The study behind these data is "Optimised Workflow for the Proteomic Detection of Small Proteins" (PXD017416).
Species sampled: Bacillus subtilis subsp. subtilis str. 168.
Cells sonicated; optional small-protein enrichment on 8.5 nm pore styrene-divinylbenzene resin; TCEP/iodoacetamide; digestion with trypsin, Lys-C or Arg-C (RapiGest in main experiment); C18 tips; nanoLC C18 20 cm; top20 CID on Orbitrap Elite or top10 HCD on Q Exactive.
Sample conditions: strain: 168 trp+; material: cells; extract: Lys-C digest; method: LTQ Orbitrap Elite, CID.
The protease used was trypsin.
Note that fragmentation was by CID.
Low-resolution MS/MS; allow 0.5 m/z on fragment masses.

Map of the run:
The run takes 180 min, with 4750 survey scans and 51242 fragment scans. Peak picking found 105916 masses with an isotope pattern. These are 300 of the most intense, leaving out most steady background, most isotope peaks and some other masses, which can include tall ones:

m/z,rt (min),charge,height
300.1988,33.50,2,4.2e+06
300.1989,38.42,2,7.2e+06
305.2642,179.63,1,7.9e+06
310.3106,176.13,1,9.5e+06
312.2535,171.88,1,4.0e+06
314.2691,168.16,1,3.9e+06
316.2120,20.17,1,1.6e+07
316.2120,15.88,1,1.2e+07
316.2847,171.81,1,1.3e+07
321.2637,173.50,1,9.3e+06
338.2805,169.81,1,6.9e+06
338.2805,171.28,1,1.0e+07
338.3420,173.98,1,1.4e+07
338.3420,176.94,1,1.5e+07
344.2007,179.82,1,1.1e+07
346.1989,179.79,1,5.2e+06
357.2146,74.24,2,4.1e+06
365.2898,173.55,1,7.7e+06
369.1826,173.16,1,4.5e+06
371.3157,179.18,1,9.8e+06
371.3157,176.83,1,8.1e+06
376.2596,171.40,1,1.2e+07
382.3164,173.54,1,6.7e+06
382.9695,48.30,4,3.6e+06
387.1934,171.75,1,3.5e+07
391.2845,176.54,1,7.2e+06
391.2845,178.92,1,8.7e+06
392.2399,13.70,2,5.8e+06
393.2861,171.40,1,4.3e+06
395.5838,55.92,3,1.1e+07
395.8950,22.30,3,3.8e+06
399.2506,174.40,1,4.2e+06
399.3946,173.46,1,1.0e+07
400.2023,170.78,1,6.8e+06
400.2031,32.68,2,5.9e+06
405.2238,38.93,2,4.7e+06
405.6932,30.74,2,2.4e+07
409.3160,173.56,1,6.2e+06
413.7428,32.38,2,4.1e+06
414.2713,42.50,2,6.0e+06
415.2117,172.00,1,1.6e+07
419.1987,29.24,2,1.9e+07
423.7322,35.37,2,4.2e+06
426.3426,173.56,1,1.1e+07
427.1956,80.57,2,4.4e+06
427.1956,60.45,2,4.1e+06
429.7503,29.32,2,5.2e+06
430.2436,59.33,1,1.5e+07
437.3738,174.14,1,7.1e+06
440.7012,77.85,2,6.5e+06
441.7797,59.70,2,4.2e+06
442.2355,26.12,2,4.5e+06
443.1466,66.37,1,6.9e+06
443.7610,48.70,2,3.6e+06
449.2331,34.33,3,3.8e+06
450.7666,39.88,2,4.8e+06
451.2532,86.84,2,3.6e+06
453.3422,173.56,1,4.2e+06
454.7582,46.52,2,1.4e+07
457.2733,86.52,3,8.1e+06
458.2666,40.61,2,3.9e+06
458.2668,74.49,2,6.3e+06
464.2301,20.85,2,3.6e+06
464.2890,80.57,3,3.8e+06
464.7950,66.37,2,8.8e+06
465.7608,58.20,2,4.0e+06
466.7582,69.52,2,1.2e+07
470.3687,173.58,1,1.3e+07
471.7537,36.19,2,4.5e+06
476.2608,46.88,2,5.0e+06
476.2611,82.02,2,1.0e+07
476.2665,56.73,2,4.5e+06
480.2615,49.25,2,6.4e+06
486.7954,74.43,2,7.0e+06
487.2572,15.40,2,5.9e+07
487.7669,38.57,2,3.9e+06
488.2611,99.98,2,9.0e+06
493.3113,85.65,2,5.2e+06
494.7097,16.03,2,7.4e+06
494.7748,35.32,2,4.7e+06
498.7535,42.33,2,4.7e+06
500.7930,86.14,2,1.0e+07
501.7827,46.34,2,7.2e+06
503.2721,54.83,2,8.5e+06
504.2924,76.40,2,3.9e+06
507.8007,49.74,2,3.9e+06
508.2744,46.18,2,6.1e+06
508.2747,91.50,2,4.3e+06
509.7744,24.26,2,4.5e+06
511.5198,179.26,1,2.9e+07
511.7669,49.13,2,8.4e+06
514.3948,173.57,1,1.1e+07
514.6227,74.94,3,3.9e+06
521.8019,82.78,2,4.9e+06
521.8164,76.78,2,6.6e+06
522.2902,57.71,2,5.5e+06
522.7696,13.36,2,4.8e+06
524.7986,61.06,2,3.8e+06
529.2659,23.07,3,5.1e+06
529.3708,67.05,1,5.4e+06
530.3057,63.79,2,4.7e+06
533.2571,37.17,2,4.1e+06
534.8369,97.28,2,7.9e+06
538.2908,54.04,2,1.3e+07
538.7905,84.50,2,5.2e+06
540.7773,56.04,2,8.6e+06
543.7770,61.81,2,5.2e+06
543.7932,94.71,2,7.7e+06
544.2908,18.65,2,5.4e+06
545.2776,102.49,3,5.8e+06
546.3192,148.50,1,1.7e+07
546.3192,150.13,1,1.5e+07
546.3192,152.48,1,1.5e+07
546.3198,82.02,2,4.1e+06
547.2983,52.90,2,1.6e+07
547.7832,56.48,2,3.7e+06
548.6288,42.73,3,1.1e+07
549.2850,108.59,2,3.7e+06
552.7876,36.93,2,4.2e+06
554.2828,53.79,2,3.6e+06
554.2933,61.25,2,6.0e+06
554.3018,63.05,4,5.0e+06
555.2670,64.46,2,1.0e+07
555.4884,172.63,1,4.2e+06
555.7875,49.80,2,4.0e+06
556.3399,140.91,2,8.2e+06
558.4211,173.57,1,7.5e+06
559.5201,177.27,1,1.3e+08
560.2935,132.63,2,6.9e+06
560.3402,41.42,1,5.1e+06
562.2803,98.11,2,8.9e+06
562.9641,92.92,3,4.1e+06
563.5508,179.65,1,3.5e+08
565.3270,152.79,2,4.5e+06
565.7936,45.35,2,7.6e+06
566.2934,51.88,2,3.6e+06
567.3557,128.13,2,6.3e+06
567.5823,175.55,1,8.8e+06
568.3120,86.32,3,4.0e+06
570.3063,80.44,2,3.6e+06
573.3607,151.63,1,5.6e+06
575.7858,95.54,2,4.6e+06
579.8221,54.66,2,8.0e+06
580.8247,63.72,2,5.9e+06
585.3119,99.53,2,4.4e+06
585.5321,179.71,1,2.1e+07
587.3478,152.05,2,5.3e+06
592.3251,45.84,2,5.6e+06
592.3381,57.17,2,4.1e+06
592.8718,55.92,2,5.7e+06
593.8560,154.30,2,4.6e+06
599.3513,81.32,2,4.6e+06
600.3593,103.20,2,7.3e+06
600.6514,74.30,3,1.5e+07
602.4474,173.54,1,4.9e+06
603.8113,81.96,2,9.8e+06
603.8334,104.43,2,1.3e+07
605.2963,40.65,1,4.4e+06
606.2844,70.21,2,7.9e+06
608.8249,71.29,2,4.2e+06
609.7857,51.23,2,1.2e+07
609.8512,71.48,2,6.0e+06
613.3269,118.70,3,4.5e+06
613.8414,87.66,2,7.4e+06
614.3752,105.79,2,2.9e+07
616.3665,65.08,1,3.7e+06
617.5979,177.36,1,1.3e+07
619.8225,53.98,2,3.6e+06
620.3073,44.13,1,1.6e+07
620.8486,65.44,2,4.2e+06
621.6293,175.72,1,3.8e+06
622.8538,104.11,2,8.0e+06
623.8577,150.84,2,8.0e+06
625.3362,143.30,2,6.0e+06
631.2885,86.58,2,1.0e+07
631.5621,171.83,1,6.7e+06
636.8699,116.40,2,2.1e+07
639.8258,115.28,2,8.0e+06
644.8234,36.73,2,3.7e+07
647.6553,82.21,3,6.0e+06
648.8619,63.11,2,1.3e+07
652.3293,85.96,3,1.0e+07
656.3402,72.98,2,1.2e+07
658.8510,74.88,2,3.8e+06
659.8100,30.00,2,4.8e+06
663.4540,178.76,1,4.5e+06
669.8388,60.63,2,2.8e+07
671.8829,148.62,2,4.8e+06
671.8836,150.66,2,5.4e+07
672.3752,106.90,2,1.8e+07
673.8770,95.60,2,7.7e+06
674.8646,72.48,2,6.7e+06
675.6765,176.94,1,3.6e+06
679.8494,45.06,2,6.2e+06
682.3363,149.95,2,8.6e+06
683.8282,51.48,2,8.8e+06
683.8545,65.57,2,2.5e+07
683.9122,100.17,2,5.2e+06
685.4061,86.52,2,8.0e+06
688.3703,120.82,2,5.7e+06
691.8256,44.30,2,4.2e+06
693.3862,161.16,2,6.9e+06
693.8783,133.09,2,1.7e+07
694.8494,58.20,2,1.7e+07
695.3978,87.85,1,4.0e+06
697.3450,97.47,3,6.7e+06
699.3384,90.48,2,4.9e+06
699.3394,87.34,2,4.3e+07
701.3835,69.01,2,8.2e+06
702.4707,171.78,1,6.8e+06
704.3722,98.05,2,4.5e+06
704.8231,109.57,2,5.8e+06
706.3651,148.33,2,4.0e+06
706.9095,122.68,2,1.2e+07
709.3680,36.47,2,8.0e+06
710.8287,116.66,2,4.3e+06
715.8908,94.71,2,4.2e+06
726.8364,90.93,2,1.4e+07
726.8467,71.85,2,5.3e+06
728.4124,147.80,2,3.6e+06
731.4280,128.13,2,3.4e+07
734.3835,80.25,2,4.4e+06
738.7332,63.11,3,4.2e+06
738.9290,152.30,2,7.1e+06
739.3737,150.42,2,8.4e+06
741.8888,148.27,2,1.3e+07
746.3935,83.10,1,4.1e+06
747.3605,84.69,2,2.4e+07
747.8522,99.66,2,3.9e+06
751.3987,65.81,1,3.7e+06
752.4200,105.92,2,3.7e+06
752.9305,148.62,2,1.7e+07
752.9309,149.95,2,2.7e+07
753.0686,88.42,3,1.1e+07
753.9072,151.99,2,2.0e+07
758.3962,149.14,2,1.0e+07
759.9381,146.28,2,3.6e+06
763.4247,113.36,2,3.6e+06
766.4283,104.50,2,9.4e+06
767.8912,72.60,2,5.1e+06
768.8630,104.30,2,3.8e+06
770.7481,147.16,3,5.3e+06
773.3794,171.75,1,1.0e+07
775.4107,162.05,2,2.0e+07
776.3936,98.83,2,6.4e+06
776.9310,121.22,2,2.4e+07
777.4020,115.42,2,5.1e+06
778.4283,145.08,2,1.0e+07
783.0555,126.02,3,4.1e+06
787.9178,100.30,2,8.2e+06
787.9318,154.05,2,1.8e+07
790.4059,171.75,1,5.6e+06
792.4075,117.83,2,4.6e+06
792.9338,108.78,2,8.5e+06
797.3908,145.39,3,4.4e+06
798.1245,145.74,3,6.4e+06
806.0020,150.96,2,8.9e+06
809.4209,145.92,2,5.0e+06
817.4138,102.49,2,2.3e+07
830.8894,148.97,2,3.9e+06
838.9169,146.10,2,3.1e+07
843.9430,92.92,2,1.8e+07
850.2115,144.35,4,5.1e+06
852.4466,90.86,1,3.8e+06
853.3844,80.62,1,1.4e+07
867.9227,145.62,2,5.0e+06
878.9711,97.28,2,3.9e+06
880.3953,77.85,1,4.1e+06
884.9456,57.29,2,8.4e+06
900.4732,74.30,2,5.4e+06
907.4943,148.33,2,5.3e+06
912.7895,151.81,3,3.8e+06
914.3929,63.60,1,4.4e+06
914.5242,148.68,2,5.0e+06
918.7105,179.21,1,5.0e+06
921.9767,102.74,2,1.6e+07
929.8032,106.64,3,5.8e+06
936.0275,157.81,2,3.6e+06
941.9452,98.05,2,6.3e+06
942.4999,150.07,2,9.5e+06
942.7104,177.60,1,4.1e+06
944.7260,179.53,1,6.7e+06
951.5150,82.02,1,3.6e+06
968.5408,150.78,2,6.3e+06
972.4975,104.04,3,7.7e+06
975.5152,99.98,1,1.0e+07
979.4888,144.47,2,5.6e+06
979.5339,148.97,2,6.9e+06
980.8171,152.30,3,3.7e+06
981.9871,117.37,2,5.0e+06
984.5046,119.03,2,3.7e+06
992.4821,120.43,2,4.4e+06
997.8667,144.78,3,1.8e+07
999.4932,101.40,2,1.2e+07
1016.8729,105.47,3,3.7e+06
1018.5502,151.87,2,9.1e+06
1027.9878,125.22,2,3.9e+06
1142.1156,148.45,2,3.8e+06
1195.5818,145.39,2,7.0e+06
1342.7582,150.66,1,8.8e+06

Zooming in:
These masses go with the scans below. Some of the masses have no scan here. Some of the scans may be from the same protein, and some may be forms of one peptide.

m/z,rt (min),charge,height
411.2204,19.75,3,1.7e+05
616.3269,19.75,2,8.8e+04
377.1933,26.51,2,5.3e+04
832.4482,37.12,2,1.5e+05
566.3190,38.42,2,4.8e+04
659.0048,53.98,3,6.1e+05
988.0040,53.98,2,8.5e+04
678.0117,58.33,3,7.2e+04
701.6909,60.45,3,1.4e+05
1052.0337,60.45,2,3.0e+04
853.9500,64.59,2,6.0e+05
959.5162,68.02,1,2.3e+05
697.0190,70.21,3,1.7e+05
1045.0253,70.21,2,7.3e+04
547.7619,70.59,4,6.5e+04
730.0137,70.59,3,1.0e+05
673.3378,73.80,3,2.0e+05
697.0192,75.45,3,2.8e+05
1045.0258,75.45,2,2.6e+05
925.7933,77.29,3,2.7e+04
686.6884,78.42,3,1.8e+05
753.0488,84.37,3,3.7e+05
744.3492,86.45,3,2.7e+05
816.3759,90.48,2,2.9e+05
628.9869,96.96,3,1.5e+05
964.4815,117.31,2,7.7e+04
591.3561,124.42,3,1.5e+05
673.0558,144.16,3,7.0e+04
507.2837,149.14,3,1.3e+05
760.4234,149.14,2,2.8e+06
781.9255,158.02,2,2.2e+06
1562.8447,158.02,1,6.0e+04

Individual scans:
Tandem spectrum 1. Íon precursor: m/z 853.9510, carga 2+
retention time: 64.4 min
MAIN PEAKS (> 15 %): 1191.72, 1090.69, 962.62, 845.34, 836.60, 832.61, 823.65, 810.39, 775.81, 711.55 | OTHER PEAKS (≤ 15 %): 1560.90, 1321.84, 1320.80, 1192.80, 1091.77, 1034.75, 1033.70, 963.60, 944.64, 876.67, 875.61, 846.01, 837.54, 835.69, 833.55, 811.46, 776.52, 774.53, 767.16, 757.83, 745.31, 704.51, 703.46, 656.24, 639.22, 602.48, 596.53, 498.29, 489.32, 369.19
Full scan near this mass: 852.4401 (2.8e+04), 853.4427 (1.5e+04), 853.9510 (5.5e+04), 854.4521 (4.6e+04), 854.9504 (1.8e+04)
Peptide: (carb)-IETETGASTATISRVK (probable, 85%)
Peaks accounted for:
mz,ion
369.19,b3-H2O
489.32,y4
498.29,b4-H2O
596.53,y12++
602.48,y5
656.24,b6-H2O
703.46,y6
704.51,y6 13C
711.55,y14++
745.31,b7
767.16,y15-H2O++
774.53,y7
775.81,y15++
832.61,b8
833.55,b8 13C
875.61,y8
876.67,y8 13C
944.64,y9-H2O
962.62,y9
963.60,y9 13C
1033.70,y10
1034.75,y10 13C
1090.69,y11
1091.77,y11 13C
1191.72,y12
1192.80,y12 13C
1320.80,y13
1321.84,y13 13C
1560.90,b15

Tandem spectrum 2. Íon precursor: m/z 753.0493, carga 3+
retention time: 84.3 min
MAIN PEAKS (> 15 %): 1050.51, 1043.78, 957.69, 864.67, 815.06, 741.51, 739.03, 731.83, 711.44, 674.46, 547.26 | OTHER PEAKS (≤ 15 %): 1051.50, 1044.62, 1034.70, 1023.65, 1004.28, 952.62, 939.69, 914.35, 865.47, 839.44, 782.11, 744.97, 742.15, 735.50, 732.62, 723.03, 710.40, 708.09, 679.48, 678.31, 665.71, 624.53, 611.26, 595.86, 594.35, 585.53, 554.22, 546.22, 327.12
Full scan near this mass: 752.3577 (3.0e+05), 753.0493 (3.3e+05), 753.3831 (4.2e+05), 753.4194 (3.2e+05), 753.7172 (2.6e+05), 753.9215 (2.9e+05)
Peptide: (carb)-KGDSVVTIGGLHGTVDSIDESK (likely, 75%); K(carb)GDSVVTIGGLHGTVDSIDESK (unlikely, 15%)
Peaks accounted for, assuming the first:
mz,ion
327.12,b3-NH3
594.35,y11++ or b18+++
611.26,b6-H2O
674.46,b14-H2O++
678.31,y6
708.09,y14++
815.06,y16++
864.67,y17++
914.35,y18++
957.69,y19++ or b10
1034.70,y21-H2O++
1043.78,y21++
1050.51,y10
1051.50,y10 13C

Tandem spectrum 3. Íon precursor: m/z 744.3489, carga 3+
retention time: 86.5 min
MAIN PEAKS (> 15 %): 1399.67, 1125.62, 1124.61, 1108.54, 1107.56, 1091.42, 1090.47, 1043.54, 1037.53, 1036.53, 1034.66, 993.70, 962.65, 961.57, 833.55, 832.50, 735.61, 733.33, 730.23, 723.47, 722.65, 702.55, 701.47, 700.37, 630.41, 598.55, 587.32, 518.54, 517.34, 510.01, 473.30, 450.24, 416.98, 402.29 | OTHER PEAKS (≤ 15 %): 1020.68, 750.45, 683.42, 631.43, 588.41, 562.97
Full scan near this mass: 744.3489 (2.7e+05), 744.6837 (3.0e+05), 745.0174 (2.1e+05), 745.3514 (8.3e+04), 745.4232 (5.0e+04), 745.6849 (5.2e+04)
Peptide: (carb)-RC(cam)LNYGNDAYEMALDRVK (likely, 80%)
Peaks accounted for:
mz,ion
402.29,y3
416.98,y7++
473.30,b3
517.34,y4
562.97,y9++
587.32,b4
588.41,b4 13C
598.55,y10++
630.41,y5
631.43,y5 13C
683.42,y6-H2O
700.37,b11++
701.47,y6
702.55,y6 13C
733.33,b5-NH3
750.45,b5
832.50,y7
833.55,y7 13C
961.57,y8
962.65,y8 13C
993.70,b16++
1036.53,b8
1037.53,b8 13C
1090.47,b9-NH3
1091.42,b9-NH3 13C
1107.56,b9
1108.54,b9 13C
1124.61,y9
1125.62,y9 13C
1399.67,b11

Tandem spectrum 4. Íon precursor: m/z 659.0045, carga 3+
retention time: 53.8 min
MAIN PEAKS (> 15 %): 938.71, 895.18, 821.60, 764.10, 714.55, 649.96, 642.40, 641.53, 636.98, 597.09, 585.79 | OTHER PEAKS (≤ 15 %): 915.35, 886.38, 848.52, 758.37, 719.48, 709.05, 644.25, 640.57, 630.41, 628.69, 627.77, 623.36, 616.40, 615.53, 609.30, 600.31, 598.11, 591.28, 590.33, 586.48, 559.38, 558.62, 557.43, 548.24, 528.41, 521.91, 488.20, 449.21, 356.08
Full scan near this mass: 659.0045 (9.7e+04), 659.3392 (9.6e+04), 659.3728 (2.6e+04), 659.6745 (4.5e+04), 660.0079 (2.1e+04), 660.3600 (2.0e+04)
Peptide: VSFDVEQGARGAQAANVQK (confident, 99%)
Peaks accounted for:
mz,ion
449.21,b4
488.20,y4
521.91,y10++
548.24,b5
557.43,y11++
559.38,y5
585.79,y12++
597.09,y17+++
600.31,b12-H2O++
609.30,b12++
630.41,y6
649.96,y13++
709.05,b14++
714.55,y14++
758.37,y7
764.10,y15++
821.60,y16++
886.38,y9
895.18,y17++
915.35,b18++ or b9-H2O
938.71,y18++

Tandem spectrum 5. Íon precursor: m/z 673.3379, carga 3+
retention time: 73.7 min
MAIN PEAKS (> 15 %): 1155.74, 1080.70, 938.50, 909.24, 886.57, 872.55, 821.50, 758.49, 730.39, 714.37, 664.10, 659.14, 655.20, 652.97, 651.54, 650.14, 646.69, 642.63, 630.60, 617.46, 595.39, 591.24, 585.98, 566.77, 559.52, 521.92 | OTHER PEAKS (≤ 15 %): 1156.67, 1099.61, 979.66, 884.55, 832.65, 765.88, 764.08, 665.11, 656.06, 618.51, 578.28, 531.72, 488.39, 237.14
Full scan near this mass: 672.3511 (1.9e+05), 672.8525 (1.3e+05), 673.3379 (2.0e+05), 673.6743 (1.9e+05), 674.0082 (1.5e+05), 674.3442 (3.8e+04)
Compared with scan 4, the neutral mass is about 43.00 Da heavier. The peaks in common include scan 4's y9, y10++, y12++, y13++, y14++, y15++, y16++ and y18++. Moved by the same mass, divided by the ion's charge: that scan's b5 to 591.24, b14++ to 730.39.
Peptide: (carb)-VSFDVEQGARGAQAANVQK (probable, 85%)
Peaks accounted for:
mz,ion
488.39,y4
521.92,y10++
559.52,y5
566.77,b10++
585.98,y12++
591.24,b5
595.39,b11++
630.60,y6
650.14,y13++
714.37,y14++
730.39,b14++
758.49,y7
764.08,y15++
765.88,b15++
821.50,y16++
872.55,b17++
886.57,y9
938.50,y18++

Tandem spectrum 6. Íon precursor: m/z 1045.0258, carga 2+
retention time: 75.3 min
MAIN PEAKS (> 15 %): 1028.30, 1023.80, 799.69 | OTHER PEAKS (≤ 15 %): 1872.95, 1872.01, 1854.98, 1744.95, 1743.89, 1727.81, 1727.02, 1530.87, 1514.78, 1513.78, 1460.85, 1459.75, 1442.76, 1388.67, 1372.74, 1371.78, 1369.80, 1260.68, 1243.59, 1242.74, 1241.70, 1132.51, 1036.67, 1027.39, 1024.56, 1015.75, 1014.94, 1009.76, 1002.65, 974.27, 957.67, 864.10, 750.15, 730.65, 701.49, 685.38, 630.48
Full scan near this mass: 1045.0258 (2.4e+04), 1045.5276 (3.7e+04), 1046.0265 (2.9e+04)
Relative to scan 5, this peptide measures about 71.05 Da heavier. Shifted by that mass, divided by the ion's charge: scan 5's y5 to 630.48 (y6 here), y6 to 701.49 (y7 here), y9 to 957.67 (y10 here), y13++ to 685.38 (y14++ here), y14++ to 750.15 (y15++ here).
Peptide: (carb)-VSFDVEQGARGAQAANVQKA (probable, 85%)
Peaks accounted for:
mz,ion
630.48,y6
685.38,y14++
701.49,y7
750.15,y15++
799.69,y16++
957.67,y10
974.27,y19++
1132.51,b10
1241.70,y13
1242.74,b12-H2O
1260.68,b12
1369.80,y14
1371.78,b13-NH3
1372.74,b13-NH3 13C
1388.67,b13
1442.76,b14-NH3
1459.75,b14
1460.85,b14 13C
1513.78,b15-NH3
1514.78,b15-NH3 13C
1530.87,b15
1743.89,b17
1744.95,b17 13C
1854.98,b18-NH3
1872.01,b18
1872.95,b18 13C

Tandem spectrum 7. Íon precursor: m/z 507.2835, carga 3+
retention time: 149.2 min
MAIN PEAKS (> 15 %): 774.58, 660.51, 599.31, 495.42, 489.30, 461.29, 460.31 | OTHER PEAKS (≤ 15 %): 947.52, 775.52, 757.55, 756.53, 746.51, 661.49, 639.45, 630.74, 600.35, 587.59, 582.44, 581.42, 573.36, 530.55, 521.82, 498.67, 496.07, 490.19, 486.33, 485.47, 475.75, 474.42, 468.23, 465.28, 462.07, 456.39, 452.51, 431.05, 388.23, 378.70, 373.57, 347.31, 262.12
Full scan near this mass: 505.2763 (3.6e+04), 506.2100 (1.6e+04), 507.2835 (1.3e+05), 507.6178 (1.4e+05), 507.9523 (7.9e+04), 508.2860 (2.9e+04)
Peptide: ELDQLFNSILSLK (confident, 99%)
Peaks accounted for:
mz,ion
347.31,y3
431.05,b7++
460.31,y4
465.28,b8-H2O++
468.23,b4-H2O
474.42,b8++
486.33,b4
521.82,b9-H2O++
573.36,y5
581.42,b5-H2O
587.59,b10++
599.31,b5
600.35,b5 13C
639.45,y11++
660.51,y6
661.49,y6 13C
746.51,b6
756.53,y7-H2O
774.58,y7
775.52,y7 13C
947.52,b8

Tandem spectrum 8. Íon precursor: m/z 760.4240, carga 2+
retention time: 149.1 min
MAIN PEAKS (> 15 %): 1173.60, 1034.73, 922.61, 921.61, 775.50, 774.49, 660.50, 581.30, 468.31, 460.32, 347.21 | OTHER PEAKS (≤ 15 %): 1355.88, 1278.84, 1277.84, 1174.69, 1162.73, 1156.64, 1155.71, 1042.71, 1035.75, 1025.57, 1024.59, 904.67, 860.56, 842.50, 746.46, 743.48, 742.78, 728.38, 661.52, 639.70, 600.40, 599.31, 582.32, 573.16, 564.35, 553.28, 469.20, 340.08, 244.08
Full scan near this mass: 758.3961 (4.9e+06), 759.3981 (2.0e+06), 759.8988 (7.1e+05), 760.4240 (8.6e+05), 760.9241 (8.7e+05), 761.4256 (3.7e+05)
The same neutral mass as scan 7, in a different charge state and at about the same time. The peaks in common include that scan's b5, b6, y3, y4, y6, y7 and y11++.
Peptide: ELDQLFNSILSLK (confident, 99%)
Peaks accounted for:
mz,ion
340.08,b3-H2O
347.21,y3
460.32,y4
468.31,b4-H2O
573.16,y5 or y10-H2O++
581.30,b5-H2O
599.31,b5
600.40,b5 13C
639.70,y11++
660.50,y6
661.52,y6 13C
728.38,b6-H2O
746.46,b6
774.49,y7
775.50,y7 13C
842.50,b7-H2O
860.56,b7
904.67,y8-NH3
921.61,y8
922.61,y8 13C
1034.73,y9
1035.75,y9 13C
1042.71,b9-H2O
1155.71,b10-H2O
1162.73,y10
1173.60,b10
1174.69,b10 13C
1277.84,y11
1278.84,y11 13C
1355.88,b12-H2O

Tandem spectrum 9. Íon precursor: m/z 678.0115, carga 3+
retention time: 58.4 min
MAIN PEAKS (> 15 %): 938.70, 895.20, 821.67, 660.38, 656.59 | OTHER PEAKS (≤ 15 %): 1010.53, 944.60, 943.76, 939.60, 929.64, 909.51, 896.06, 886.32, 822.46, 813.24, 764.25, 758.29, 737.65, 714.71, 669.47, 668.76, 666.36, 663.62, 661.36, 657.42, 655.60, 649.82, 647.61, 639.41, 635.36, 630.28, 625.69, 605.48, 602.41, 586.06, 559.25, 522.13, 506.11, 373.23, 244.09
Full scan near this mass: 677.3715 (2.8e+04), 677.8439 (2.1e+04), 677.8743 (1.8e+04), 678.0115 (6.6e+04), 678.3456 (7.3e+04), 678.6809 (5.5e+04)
Against scan 4, this peptide measures about 57.02 Da heavier. Shared peaks include that scan's y5, y6, y7, y13++, y14++, y16++, y17++ and y18++. Shifted by that mass: that scan's b4 to 506.11.
Peptide: (cam)-VSFDVEQGARGAQAANVQK (probable, 85%)
Peaks accounted for:
mz,ion
244.09,b2
506.11,b4
559.25,y5
602.41,b11++
630.28,y6
649.82,y13++
714.71,y14++
758.29,y7
821.67,y16++
895.20,y17++
938.70,y18++

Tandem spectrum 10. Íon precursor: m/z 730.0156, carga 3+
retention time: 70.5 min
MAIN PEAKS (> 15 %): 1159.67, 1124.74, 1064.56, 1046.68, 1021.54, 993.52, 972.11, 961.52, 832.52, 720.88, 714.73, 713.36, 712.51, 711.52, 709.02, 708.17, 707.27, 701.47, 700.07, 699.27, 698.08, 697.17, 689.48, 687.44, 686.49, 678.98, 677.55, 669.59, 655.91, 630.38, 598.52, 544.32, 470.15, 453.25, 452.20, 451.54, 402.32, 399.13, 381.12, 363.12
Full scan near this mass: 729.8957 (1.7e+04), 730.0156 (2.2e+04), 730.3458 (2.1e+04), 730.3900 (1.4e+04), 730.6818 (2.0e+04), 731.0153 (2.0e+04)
Peptide: RC(cam)LNYGNDAYEMALDRVK (confident, 99%)
Peaks accounted for:
mz,ion
402.32,y3
544.32,b4
598.52,y10++
630.38,y5
655.91,y11++
678.98,b11++
701.47,y6
707.27,b5
832.52,y7
961.52,y8
972.11,b16++
993.52,b8
1021.54,b17++
1064.56,b9
1124.74,y9

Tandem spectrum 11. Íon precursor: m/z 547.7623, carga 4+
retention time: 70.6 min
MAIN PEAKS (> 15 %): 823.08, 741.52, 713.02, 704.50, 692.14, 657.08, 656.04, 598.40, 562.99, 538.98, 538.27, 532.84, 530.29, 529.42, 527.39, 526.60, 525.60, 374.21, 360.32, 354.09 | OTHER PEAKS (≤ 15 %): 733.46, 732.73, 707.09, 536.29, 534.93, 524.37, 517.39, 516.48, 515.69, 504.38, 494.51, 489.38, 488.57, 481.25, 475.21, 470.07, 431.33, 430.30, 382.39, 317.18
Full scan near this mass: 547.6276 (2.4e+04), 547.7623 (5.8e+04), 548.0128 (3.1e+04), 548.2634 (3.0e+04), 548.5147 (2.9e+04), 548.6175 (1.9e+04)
Peptide: RC(cam)LNYGNDAYEMALDRVK (confident, 99%)
Peaks accounted for:
mz,ion
317.18,b2
430.30,b3
517.39,y4
532.84,b9++
562.99,y9++
598.40,y10++
656.04,y11++
713.02,y12++
741.52,y13++
823.08,y14++

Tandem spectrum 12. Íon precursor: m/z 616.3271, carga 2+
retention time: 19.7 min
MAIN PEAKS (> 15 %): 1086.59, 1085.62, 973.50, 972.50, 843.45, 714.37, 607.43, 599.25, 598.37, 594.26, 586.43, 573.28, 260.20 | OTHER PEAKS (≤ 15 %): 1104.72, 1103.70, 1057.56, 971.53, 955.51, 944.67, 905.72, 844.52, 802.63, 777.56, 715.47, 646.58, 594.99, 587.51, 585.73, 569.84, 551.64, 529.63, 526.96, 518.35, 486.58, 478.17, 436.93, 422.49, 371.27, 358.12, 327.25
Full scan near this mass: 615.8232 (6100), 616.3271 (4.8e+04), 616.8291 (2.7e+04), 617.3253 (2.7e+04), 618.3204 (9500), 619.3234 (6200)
Peptide: AVRQMQEELK (confident, 99%)
Peaks accounted for:
mz,ion
260.20,y2
327.25,b3
371.27,y3-H2O
518.35,y4
586.43,b5
587.51,b5 13C
607.43,precursor-H2O++
714.37,b6
715.47,b6 13C
777.56,y6
843.45,b7
844.52,b7 13C
955.51,b8-NH3
972.50,b8
973.50,b8 13C
1057.56,a9
1085.62,b9
1086.59,b9 13C

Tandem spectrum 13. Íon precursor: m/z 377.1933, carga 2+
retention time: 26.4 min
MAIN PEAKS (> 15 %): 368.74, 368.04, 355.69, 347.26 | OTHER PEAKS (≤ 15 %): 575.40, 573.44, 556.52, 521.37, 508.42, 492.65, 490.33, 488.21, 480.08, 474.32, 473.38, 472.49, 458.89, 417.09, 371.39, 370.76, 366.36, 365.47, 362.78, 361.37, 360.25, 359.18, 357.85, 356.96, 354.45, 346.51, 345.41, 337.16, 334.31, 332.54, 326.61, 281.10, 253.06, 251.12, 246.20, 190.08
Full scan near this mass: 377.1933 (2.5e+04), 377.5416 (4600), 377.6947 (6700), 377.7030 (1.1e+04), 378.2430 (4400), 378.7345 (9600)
Peptide: none found

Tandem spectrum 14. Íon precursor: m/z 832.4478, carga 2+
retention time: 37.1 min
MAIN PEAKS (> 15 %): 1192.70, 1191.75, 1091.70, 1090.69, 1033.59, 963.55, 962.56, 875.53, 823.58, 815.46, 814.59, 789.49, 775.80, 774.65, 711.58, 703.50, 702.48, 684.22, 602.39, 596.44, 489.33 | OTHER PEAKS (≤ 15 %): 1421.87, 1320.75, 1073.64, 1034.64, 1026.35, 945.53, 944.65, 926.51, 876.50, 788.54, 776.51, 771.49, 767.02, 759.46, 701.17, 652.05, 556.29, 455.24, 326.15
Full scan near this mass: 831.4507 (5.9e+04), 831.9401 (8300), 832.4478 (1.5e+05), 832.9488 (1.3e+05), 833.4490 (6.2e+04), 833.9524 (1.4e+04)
Against scan 1, this peptide measures about 43.01 Da lighter. Shared peaks include scan 1's y8, y9, y10, y11, y12, y12++, y13 and y14++. Moved by the same mass: scan 1's b7 to 702.48, b8 to 789.49.
Peptide: IETETGASTATISRVK (confident, 99%)
Peaks accounted for:
mz,ion
326.15,b3-H2O
455.24,b4-H2O
489.33,y4
556.29,b5-H2O
596.44,y12++
602.39,y5
652.05,y13-H2O++
684.22,b7-H2O
702.48,b7
711.58,y14++
759.46,b15++
767.02,y15-H2O++
771.49,b8-H2O
774.65,y7
775.80,y7 13C
789.49,b8
823.58,precursor-H2O++
875.53,y8
876.50,y8 13C
944.65,y9-H2O
962.56,y9
963.55,y9 13C
1033.59,y10
1073.64,y11-NH3
1090.69,y11
1091.70,y11 13C
1191.75,y12
1192.70,y12 13C
1320.75,y13
1421.87,y14

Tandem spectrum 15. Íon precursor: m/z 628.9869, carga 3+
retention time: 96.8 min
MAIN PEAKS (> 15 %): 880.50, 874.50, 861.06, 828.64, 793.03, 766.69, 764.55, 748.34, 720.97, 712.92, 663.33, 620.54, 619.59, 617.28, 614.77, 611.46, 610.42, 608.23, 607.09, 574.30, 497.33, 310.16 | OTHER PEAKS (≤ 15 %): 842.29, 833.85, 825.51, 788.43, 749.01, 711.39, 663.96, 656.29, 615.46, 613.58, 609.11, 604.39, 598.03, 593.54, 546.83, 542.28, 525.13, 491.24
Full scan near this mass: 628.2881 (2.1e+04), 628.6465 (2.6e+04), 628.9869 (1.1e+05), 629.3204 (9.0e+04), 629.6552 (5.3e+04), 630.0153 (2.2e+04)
Peptide: QTAGSDPAAVIYDAVHAAK (confident, 99%)
Peaks accounted for:
mz,ion
525.13,y5
542.28,b6-H2O
614.77,y12++
663.33,y13++
711.39,y7
720.97,y14++
764.55,y15++
793.03,y16++
825.51,b17-H2O++
828.64,y17++
861.06,b18-H2O++
874.50,y8

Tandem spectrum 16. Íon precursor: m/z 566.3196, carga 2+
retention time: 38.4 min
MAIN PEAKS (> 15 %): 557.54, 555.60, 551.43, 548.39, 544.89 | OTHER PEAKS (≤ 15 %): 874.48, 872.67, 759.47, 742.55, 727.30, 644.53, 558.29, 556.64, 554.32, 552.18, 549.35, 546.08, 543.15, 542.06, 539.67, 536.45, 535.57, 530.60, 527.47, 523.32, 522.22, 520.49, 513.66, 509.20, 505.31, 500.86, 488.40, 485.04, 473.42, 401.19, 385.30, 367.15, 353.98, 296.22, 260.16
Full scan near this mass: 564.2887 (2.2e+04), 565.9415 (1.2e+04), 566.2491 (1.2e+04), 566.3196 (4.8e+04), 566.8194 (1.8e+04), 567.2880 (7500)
Peptide: MQIDK(carb)LRGK (possible, 60%); MQIDKLRGK(carb) (unlikely, 10%)
Peaks accounted for, assuming the first:
mz,ion
260.16,b2
473.42,y4
488.40,b4
557.54,precursor-H2O++
644.53,y5
742.55,y6-NH3
759.47,y6
872.67,y7

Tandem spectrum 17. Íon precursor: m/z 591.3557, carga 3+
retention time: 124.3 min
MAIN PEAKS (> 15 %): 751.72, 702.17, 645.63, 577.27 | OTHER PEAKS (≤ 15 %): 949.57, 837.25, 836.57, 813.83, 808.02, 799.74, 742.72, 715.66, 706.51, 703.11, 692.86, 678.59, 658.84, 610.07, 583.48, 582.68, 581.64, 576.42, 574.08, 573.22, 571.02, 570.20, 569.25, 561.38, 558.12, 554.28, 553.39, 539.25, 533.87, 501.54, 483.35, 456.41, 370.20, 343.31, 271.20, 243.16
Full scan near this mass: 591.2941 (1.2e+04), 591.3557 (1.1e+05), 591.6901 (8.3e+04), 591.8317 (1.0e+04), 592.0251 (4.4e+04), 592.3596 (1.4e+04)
Peptide: (carb)-GGIVLAIRNELHIPVK (probable, 85%)
Peaks accounted for:
mz,ion
243.16,a3
271.20,b3
343.31,y3
370.20,b4
456.41,y4
483.35,b5
553.39,y9++
576.42,y5-NH3
610.07,y10++
645.63,y11++
658.84,b12++
702.17,y12++
706.51,y6
715.66,b13++
751.72,y13++
836.57,y15++
949.57,y8

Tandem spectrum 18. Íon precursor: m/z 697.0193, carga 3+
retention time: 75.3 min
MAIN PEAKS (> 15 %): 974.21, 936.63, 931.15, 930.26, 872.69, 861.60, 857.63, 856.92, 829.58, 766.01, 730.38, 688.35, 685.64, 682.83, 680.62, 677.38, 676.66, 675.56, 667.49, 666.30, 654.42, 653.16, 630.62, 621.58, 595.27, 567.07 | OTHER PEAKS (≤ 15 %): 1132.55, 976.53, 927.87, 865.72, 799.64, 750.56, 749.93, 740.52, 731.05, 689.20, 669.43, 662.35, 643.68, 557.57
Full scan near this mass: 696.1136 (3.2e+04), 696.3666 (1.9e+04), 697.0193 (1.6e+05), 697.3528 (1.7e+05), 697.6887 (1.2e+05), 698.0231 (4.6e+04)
Same neutral mass as scan 6, in a different charge state and at about the same time. Recurring here: that scan's b10, y14++, y15++, y16++ and y19++.
Peptide: (carb)-VSFDVEQGARGAQAANVQKA (probable, 85%)
Peaks accounted for:
mz,ion
557.57,y11++
567.07,b10++
595.27,b11++
621.58,y13++
667.49,b19+++
685.64,y14++
730.38,b14++
749.93,y15++
766.01,b15++
799.64,y16++
829.58,y8
856.92,y17++
872.69,b17++
936.63,b18++
974.21,y19++
976.53,b9
1132.55,b10

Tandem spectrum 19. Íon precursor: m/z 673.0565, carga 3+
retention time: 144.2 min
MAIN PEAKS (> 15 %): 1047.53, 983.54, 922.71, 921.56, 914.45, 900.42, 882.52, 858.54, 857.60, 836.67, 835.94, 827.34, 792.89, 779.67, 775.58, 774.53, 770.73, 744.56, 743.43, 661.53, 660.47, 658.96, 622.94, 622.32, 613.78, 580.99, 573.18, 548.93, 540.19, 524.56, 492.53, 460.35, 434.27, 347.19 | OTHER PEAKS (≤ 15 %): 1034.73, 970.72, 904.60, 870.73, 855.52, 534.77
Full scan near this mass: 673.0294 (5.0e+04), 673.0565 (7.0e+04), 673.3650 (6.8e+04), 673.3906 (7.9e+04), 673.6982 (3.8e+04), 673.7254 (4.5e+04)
Compared with scan 8, this peptide measures about 497.31 Da heavier. The peaks in common include scan 8's y3, y4, y6, y7, y8 and y9.
Peptide: LRGK(carb)ELDQLFNSILSLK (possible, 55%); (carb)-LRGKELDQLFNSILSLK (unlikely, 25%)
Peaks accounted for, assuming the first:
mz,ion
347.19,y3
460.35,y4
492.53,b8++
548.93,b9++
622.32,b10++
660.47,y6
774.53,y7
775.58,y7 13C
779.67,b13++
835.94,b14++
855.52,b7
870.73,b15-H2O++
921.56,y8
922.71,y8 13C
983.54,b8
1034.73,y9

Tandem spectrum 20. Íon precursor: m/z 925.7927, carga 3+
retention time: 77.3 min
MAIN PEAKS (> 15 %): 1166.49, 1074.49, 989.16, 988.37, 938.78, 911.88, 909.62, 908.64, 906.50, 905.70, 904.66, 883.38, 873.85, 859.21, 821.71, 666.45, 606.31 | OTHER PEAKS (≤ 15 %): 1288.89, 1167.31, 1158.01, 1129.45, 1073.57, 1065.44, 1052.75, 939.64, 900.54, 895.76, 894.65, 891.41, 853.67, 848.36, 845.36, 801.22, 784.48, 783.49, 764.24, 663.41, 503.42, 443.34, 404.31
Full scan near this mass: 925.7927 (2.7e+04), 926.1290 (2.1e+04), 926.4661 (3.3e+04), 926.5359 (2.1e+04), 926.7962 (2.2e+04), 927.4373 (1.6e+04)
Peptide: SLDEGQK(carb)VSFDVEQGARGAQAANVQK (unlikely, 25%); (carb)-SLDEGQKVSFDVEQGARGAQAANVQK (unlikely, 15%)
Peaks accounted for, assuming the first:
mz,ion
764.24,y15++
783.49,b7-H2O
801.22,b7
821.71,y16++
859.21,y24+++ or b16-NH3++
883.38,b8-NH3
900.54,b8
938.78,y18++
988.37,y19++
1073.57,y20++ or b20++
1166.49,y22++

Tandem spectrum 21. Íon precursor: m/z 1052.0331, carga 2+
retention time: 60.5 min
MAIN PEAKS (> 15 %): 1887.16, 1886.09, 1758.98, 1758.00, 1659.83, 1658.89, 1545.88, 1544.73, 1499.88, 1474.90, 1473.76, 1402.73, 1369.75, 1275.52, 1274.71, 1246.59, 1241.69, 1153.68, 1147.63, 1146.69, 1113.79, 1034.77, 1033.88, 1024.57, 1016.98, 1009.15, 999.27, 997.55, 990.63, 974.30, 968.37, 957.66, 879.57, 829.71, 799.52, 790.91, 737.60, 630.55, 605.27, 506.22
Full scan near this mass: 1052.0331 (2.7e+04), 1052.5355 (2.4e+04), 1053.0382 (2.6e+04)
Against scan 6, this peptide measures about 14.01 Da heavier. Shared peaks include that scan's y6, y10, y13, y14, y16++ and y19++. Shifted by that mass: scan 6's b10 to 1146.69, b12 to 1274.71, b13 to 1402.73, b14 to 1473.76, b15 to 1544.73.
Peptide: (cam)-VSFDVEQGARGAQAANVQKA (probable, 90%)
Peaks accounted for:
mz,ion
506.22,b4
605.27,b5
630.55,y6
737.60,b14++
799.52,y16++
829.71,y8
879.57,b17++
957.66,y10
974.30,y19++
990.63,b9
1113.79,y11
1146.69,b10
1147.63,b10 13C
1241.69,y13
1274.71,b12
1275.52,b12 13C
1369.75,y14
1402.73,b13
1473.76,b14
1474.90,b14 13C
1544.73,b15
1545.88,b15 13C
1658.89,b16
1659.83,b16 13C
1758.00,b17
1758.98,b17 13C
1886.09,b18
1887.16,b18 13C

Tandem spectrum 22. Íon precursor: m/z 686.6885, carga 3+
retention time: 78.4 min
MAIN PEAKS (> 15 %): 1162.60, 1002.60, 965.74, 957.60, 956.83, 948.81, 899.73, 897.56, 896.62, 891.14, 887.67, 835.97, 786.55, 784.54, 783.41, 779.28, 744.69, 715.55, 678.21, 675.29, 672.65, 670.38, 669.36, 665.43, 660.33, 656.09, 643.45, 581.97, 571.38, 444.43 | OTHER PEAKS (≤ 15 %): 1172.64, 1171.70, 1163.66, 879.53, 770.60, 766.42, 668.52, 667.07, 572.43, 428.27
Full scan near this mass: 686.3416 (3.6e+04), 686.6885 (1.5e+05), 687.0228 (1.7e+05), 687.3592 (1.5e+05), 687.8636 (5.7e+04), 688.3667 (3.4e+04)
Peptide: (carb)-ARNADVLIC(cam)DTAGRLQNK (likely, 80%)
Peaks accounted for:
mz,ion
428.27,a4
444.43,y8++
571.38,b5
572.43,b5 13C
581.97,y10++
670.38,b6
672.65,b12++
715.55,y6
744.69,y13++
766.42,b7-NH3
779.28,b14++
783.41,b7
784.54,b7 13C
786.55,y7
879.53,b8-NH3
887.67,y8
896.62,b8
897.56,b8 13C
899.73,b16++
956.83,b17++
1002.60,y9
1162.60,y10
1163.66,y10 13C
1171.70,b10

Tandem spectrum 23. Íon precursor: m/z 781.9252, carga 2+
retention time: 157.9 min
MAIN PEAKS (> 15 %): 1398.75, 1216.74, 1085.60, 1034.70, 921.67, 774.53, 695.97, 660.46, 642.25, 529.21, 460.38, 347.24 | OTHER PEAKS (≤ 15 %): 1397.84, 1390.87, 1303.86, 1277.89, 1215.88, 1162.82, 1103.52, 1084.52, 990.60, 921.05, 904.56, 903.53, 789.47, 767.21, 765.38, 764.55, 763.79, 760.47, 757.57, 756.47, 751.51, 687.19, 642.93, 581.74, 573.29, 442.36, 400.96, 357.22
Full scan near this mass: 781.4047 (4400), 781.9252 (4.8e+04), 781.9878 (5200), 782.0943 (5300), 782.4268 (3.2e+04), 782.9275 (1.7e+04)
Against scan 8, the neutral mass is about 43.00 Da heavier. Recurring here: that scan's y3, y4, y6, y7, y8, y9, y10 and y11. Moved by the same mass: scan 8's b5 to 642.25, b6 to 789.47, b7 to 903.53, b10 to 1216.74.
Peptide: (carb)-ELDQLFNSILSLK (probable, 90%)
Peaks accounted for:
mz,ion
347.24,y3
400.96,b3
442.36,y4-H2O
460.38,y4
529.21,b4
573.29,y5
581.74,y10++
642.25,b5
660.46,y6
687.19,y12-H2O++
695.97,y12++
756.47,y7-H2O
757.57,y7-NH3
774.53,y7
789.47,b6
903.53,b7
921.67,y8
990.60,b8
1034.70,y9
1085.60,b9-H2O
1103.52,b9
1162.82,y10
1216.74,b10
1277.89,y11
1303.86,b11
1390.87,y12
1398.75,b12-H2O

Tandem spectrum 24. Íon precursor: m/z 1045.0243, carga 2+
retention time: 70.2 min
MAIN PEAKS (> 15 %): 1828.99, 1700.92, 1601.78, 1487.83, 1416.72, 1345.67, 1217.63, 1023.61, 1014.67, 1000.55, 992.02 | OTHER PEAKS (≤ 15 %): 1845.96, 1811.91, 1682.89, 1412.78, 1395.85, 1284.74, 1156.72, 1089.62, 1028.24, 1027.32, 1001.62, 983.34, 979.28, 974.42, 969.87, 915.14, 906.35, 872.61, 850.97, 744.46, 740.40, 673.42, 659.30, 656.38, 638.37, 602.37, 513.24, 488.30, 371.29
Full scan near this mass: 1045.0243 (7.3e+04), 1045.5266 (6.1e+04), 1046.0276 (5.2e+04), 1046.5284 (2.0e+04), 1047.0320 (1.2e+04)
Against scan 4, the neutral mass is about 114.04 Da heavier. Moved by the same mass: scan 4's y4 to 602.37 (y5 here), y5 to 673.42 (y6 here), y6 to 744.46 (y7 here), y7 to 872.61 (y8 here), y9 to 1000.55 (y10 here).
Peptide: VSFDVEQGARGAQAANVQK(carb)A (probable, 85%)
Peaks accounted for:
mz,ion
371.29,y3-H2O
488.30,y4
602.37,y5
656.38,y6-NH3
659.30,b6-H2O
673.42,y6
744.46,y7
850.97,b17++
872.61,y8
915.14,b18++
1000.55,y10
1001.62,y10 13C
1089.62,b10
1156.72,y11
1217.63,b12
1284.74,y13
1345.67,b13
1395.85,y14-NH3
1412.78,y14
1416.72,b14
1487.83,b15
1601.78,b16
1682.89,b17-H2O
1700.92,b17
1811.91,b18-NH3
1828.99,b18

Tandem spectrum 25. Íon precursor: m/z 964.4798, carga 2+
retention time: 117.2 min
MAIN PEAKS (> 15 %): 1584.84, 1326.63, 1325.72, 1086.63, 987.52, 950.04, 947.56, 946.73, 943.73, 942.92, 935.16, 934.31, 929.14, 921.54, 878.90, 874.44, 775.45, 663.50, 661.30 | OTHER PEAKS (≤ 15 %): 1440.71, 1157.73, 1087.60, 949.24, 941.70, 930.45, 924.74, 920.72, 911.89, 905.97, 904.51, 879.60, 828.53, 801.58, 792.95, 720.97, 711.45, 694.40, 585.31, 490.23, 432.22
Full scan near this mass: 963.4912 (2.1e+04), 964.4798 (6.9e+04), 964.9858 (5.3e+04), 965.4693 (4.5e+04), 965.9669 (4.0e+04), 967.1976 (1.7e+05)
Compared with scan 15, the neutral mass is about 43.01 Da heavier. Recurring here: that scan's y7, y8, y13++, y14++, y16++ and y17++.
Peptide: (carb)-QTAGSDPAAVIYDAVHAAK (probable, 85%)
Peaks accounted for:
mz,ion
585.31,b6-H2O
663.50,y13++
694.40,y7-NH3
711.45,y7
720.97,y14++
792.95,y16++
828.53,y17++
874.44,y8
878.90,y18++
987.52,y9
1086.63,y10
1087.60,y10 13C
1157.73,y11
1325.72,y13
1326.63,y13 13C
1440.71,y14
1584.84,y16

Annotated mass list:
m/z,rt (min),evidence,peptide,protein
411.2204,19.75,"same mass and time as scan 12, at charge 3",AVRQMQEELK,yrbF
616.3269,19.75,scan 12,AVRQMQEELK,yrbF
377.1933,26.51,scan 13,unknown,-
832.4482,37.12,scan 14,IETETGASTATISRVK,yerC
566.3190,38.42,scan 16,MQIDK(carb)LRGK (uncertain),"yerC, if the peptide is right"
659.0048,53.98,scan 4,VSFDVEQGARGAQAANVQK,cspC
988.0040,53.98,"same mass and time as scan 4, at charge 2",VSFDVEQGARGAQAANVQK,cspC
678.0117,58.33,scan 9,(cam)-VSFDVEQGARGAQAANVQK,cspC
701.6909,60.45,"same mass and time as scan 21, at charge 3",(cam)-VSFDVEQGARGAQAANVQKA,cspC
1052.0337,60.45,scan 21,(cam)-VSFDVEQGARGAQAANVQKA,cspC
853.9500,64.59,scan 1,(carb)-IETETGASTATISRVK,yerC
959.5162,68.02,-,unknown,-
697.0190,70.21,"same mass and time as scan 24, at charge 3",VSFDVEQGARGAQAANVQK(carb)A,cspC
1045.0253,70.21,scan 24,VSFDVEQGARGAQAANVQK(carb)A,cspC
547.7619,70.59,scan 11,RC(cam)LNYGNDAYEMALDRVK,yerC
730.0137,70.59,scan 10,RC(cam)LNYGNDAYEMALDRVK,yerC
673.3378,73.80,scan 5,(carb)-VSFDVEQGARGAQAANVQK,cspC
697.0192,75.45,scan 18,(carb)-VSFDVEQGARGAQAANVQKA,cspC
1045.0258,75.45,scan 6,(carb)-VSFDVEQGARGAQAANVQKA,cspC
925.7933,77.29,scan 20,SLDEGQK(carb)VSFDVEQGARGAQAANVQK (only a guess),"cspC, if the peptide is right"
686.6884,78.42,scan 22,(carb)-ARNADVLIC(cam)DTAGRLQNK (uncertain),"ftsY, if the peptide is right"
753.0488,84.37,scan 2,(carb)-KGDSVVTIGGLHGTVDSIDESK (site uncertain),yrbF
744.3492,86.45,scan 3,(carb)-RC(cam)LNYGNDAYEMALDRVK (uncertain),"yerC, if the peptide is right"
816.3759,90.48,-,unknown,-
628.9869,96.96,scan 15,QTAGSDPAAVIYDAVHAAK,ftsY
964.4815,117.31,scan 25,(carb)-QTAGSDPAAVIYDAVHAAK,ftsY
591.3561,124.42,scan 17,(carb)-GGIVLAIRNELHIPVK,ftsY
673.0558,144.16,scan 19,LRGK(carb)ELDQLFNSILSLK (uncertain),"yerC, if the peptide is right"
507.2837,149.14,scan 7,ELDQLFNSILSLK,yerC
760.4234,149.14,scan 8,ELDQLFNSILSLK,yerC
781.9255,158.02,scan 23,(carb)-ELDQLFNSILSLK,yerC
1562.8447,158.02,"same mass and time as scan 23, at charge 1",(carb)-ELDQLFNSILSLK,yerC

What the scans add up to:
- Scans 1, 7, 8, 10, 11, 14 and 23: 3 peptides of Uncharacterized protein YerC (yerC, Q7BVT7). These scans cover residues 10-22 and 62-95 of its 104 residues. Scans 3, 16 and 19 may belong here too.
- Scans 2 and 12: 2 peptides of Sec translocon accessory complex subunit YrbF (yrbF, O32052). These scans cover residues 33-64 of its 89 residues.
- Scans 4, 5, 6, 9, 18, 21 and 24: 2 peptides of Cold shock protein CspC (cspC, P39158). These scans cover residues 47-66 of its 66 residues. Scan 20 may belong here too.
- Scans 15, 17 and 25: 2 peptides of Signal recognition particle receptor FtsY (ftsY, P51835). These scans cover residues 181-199 and 281-296 of its 329 residues. Scan 22 may belong here too.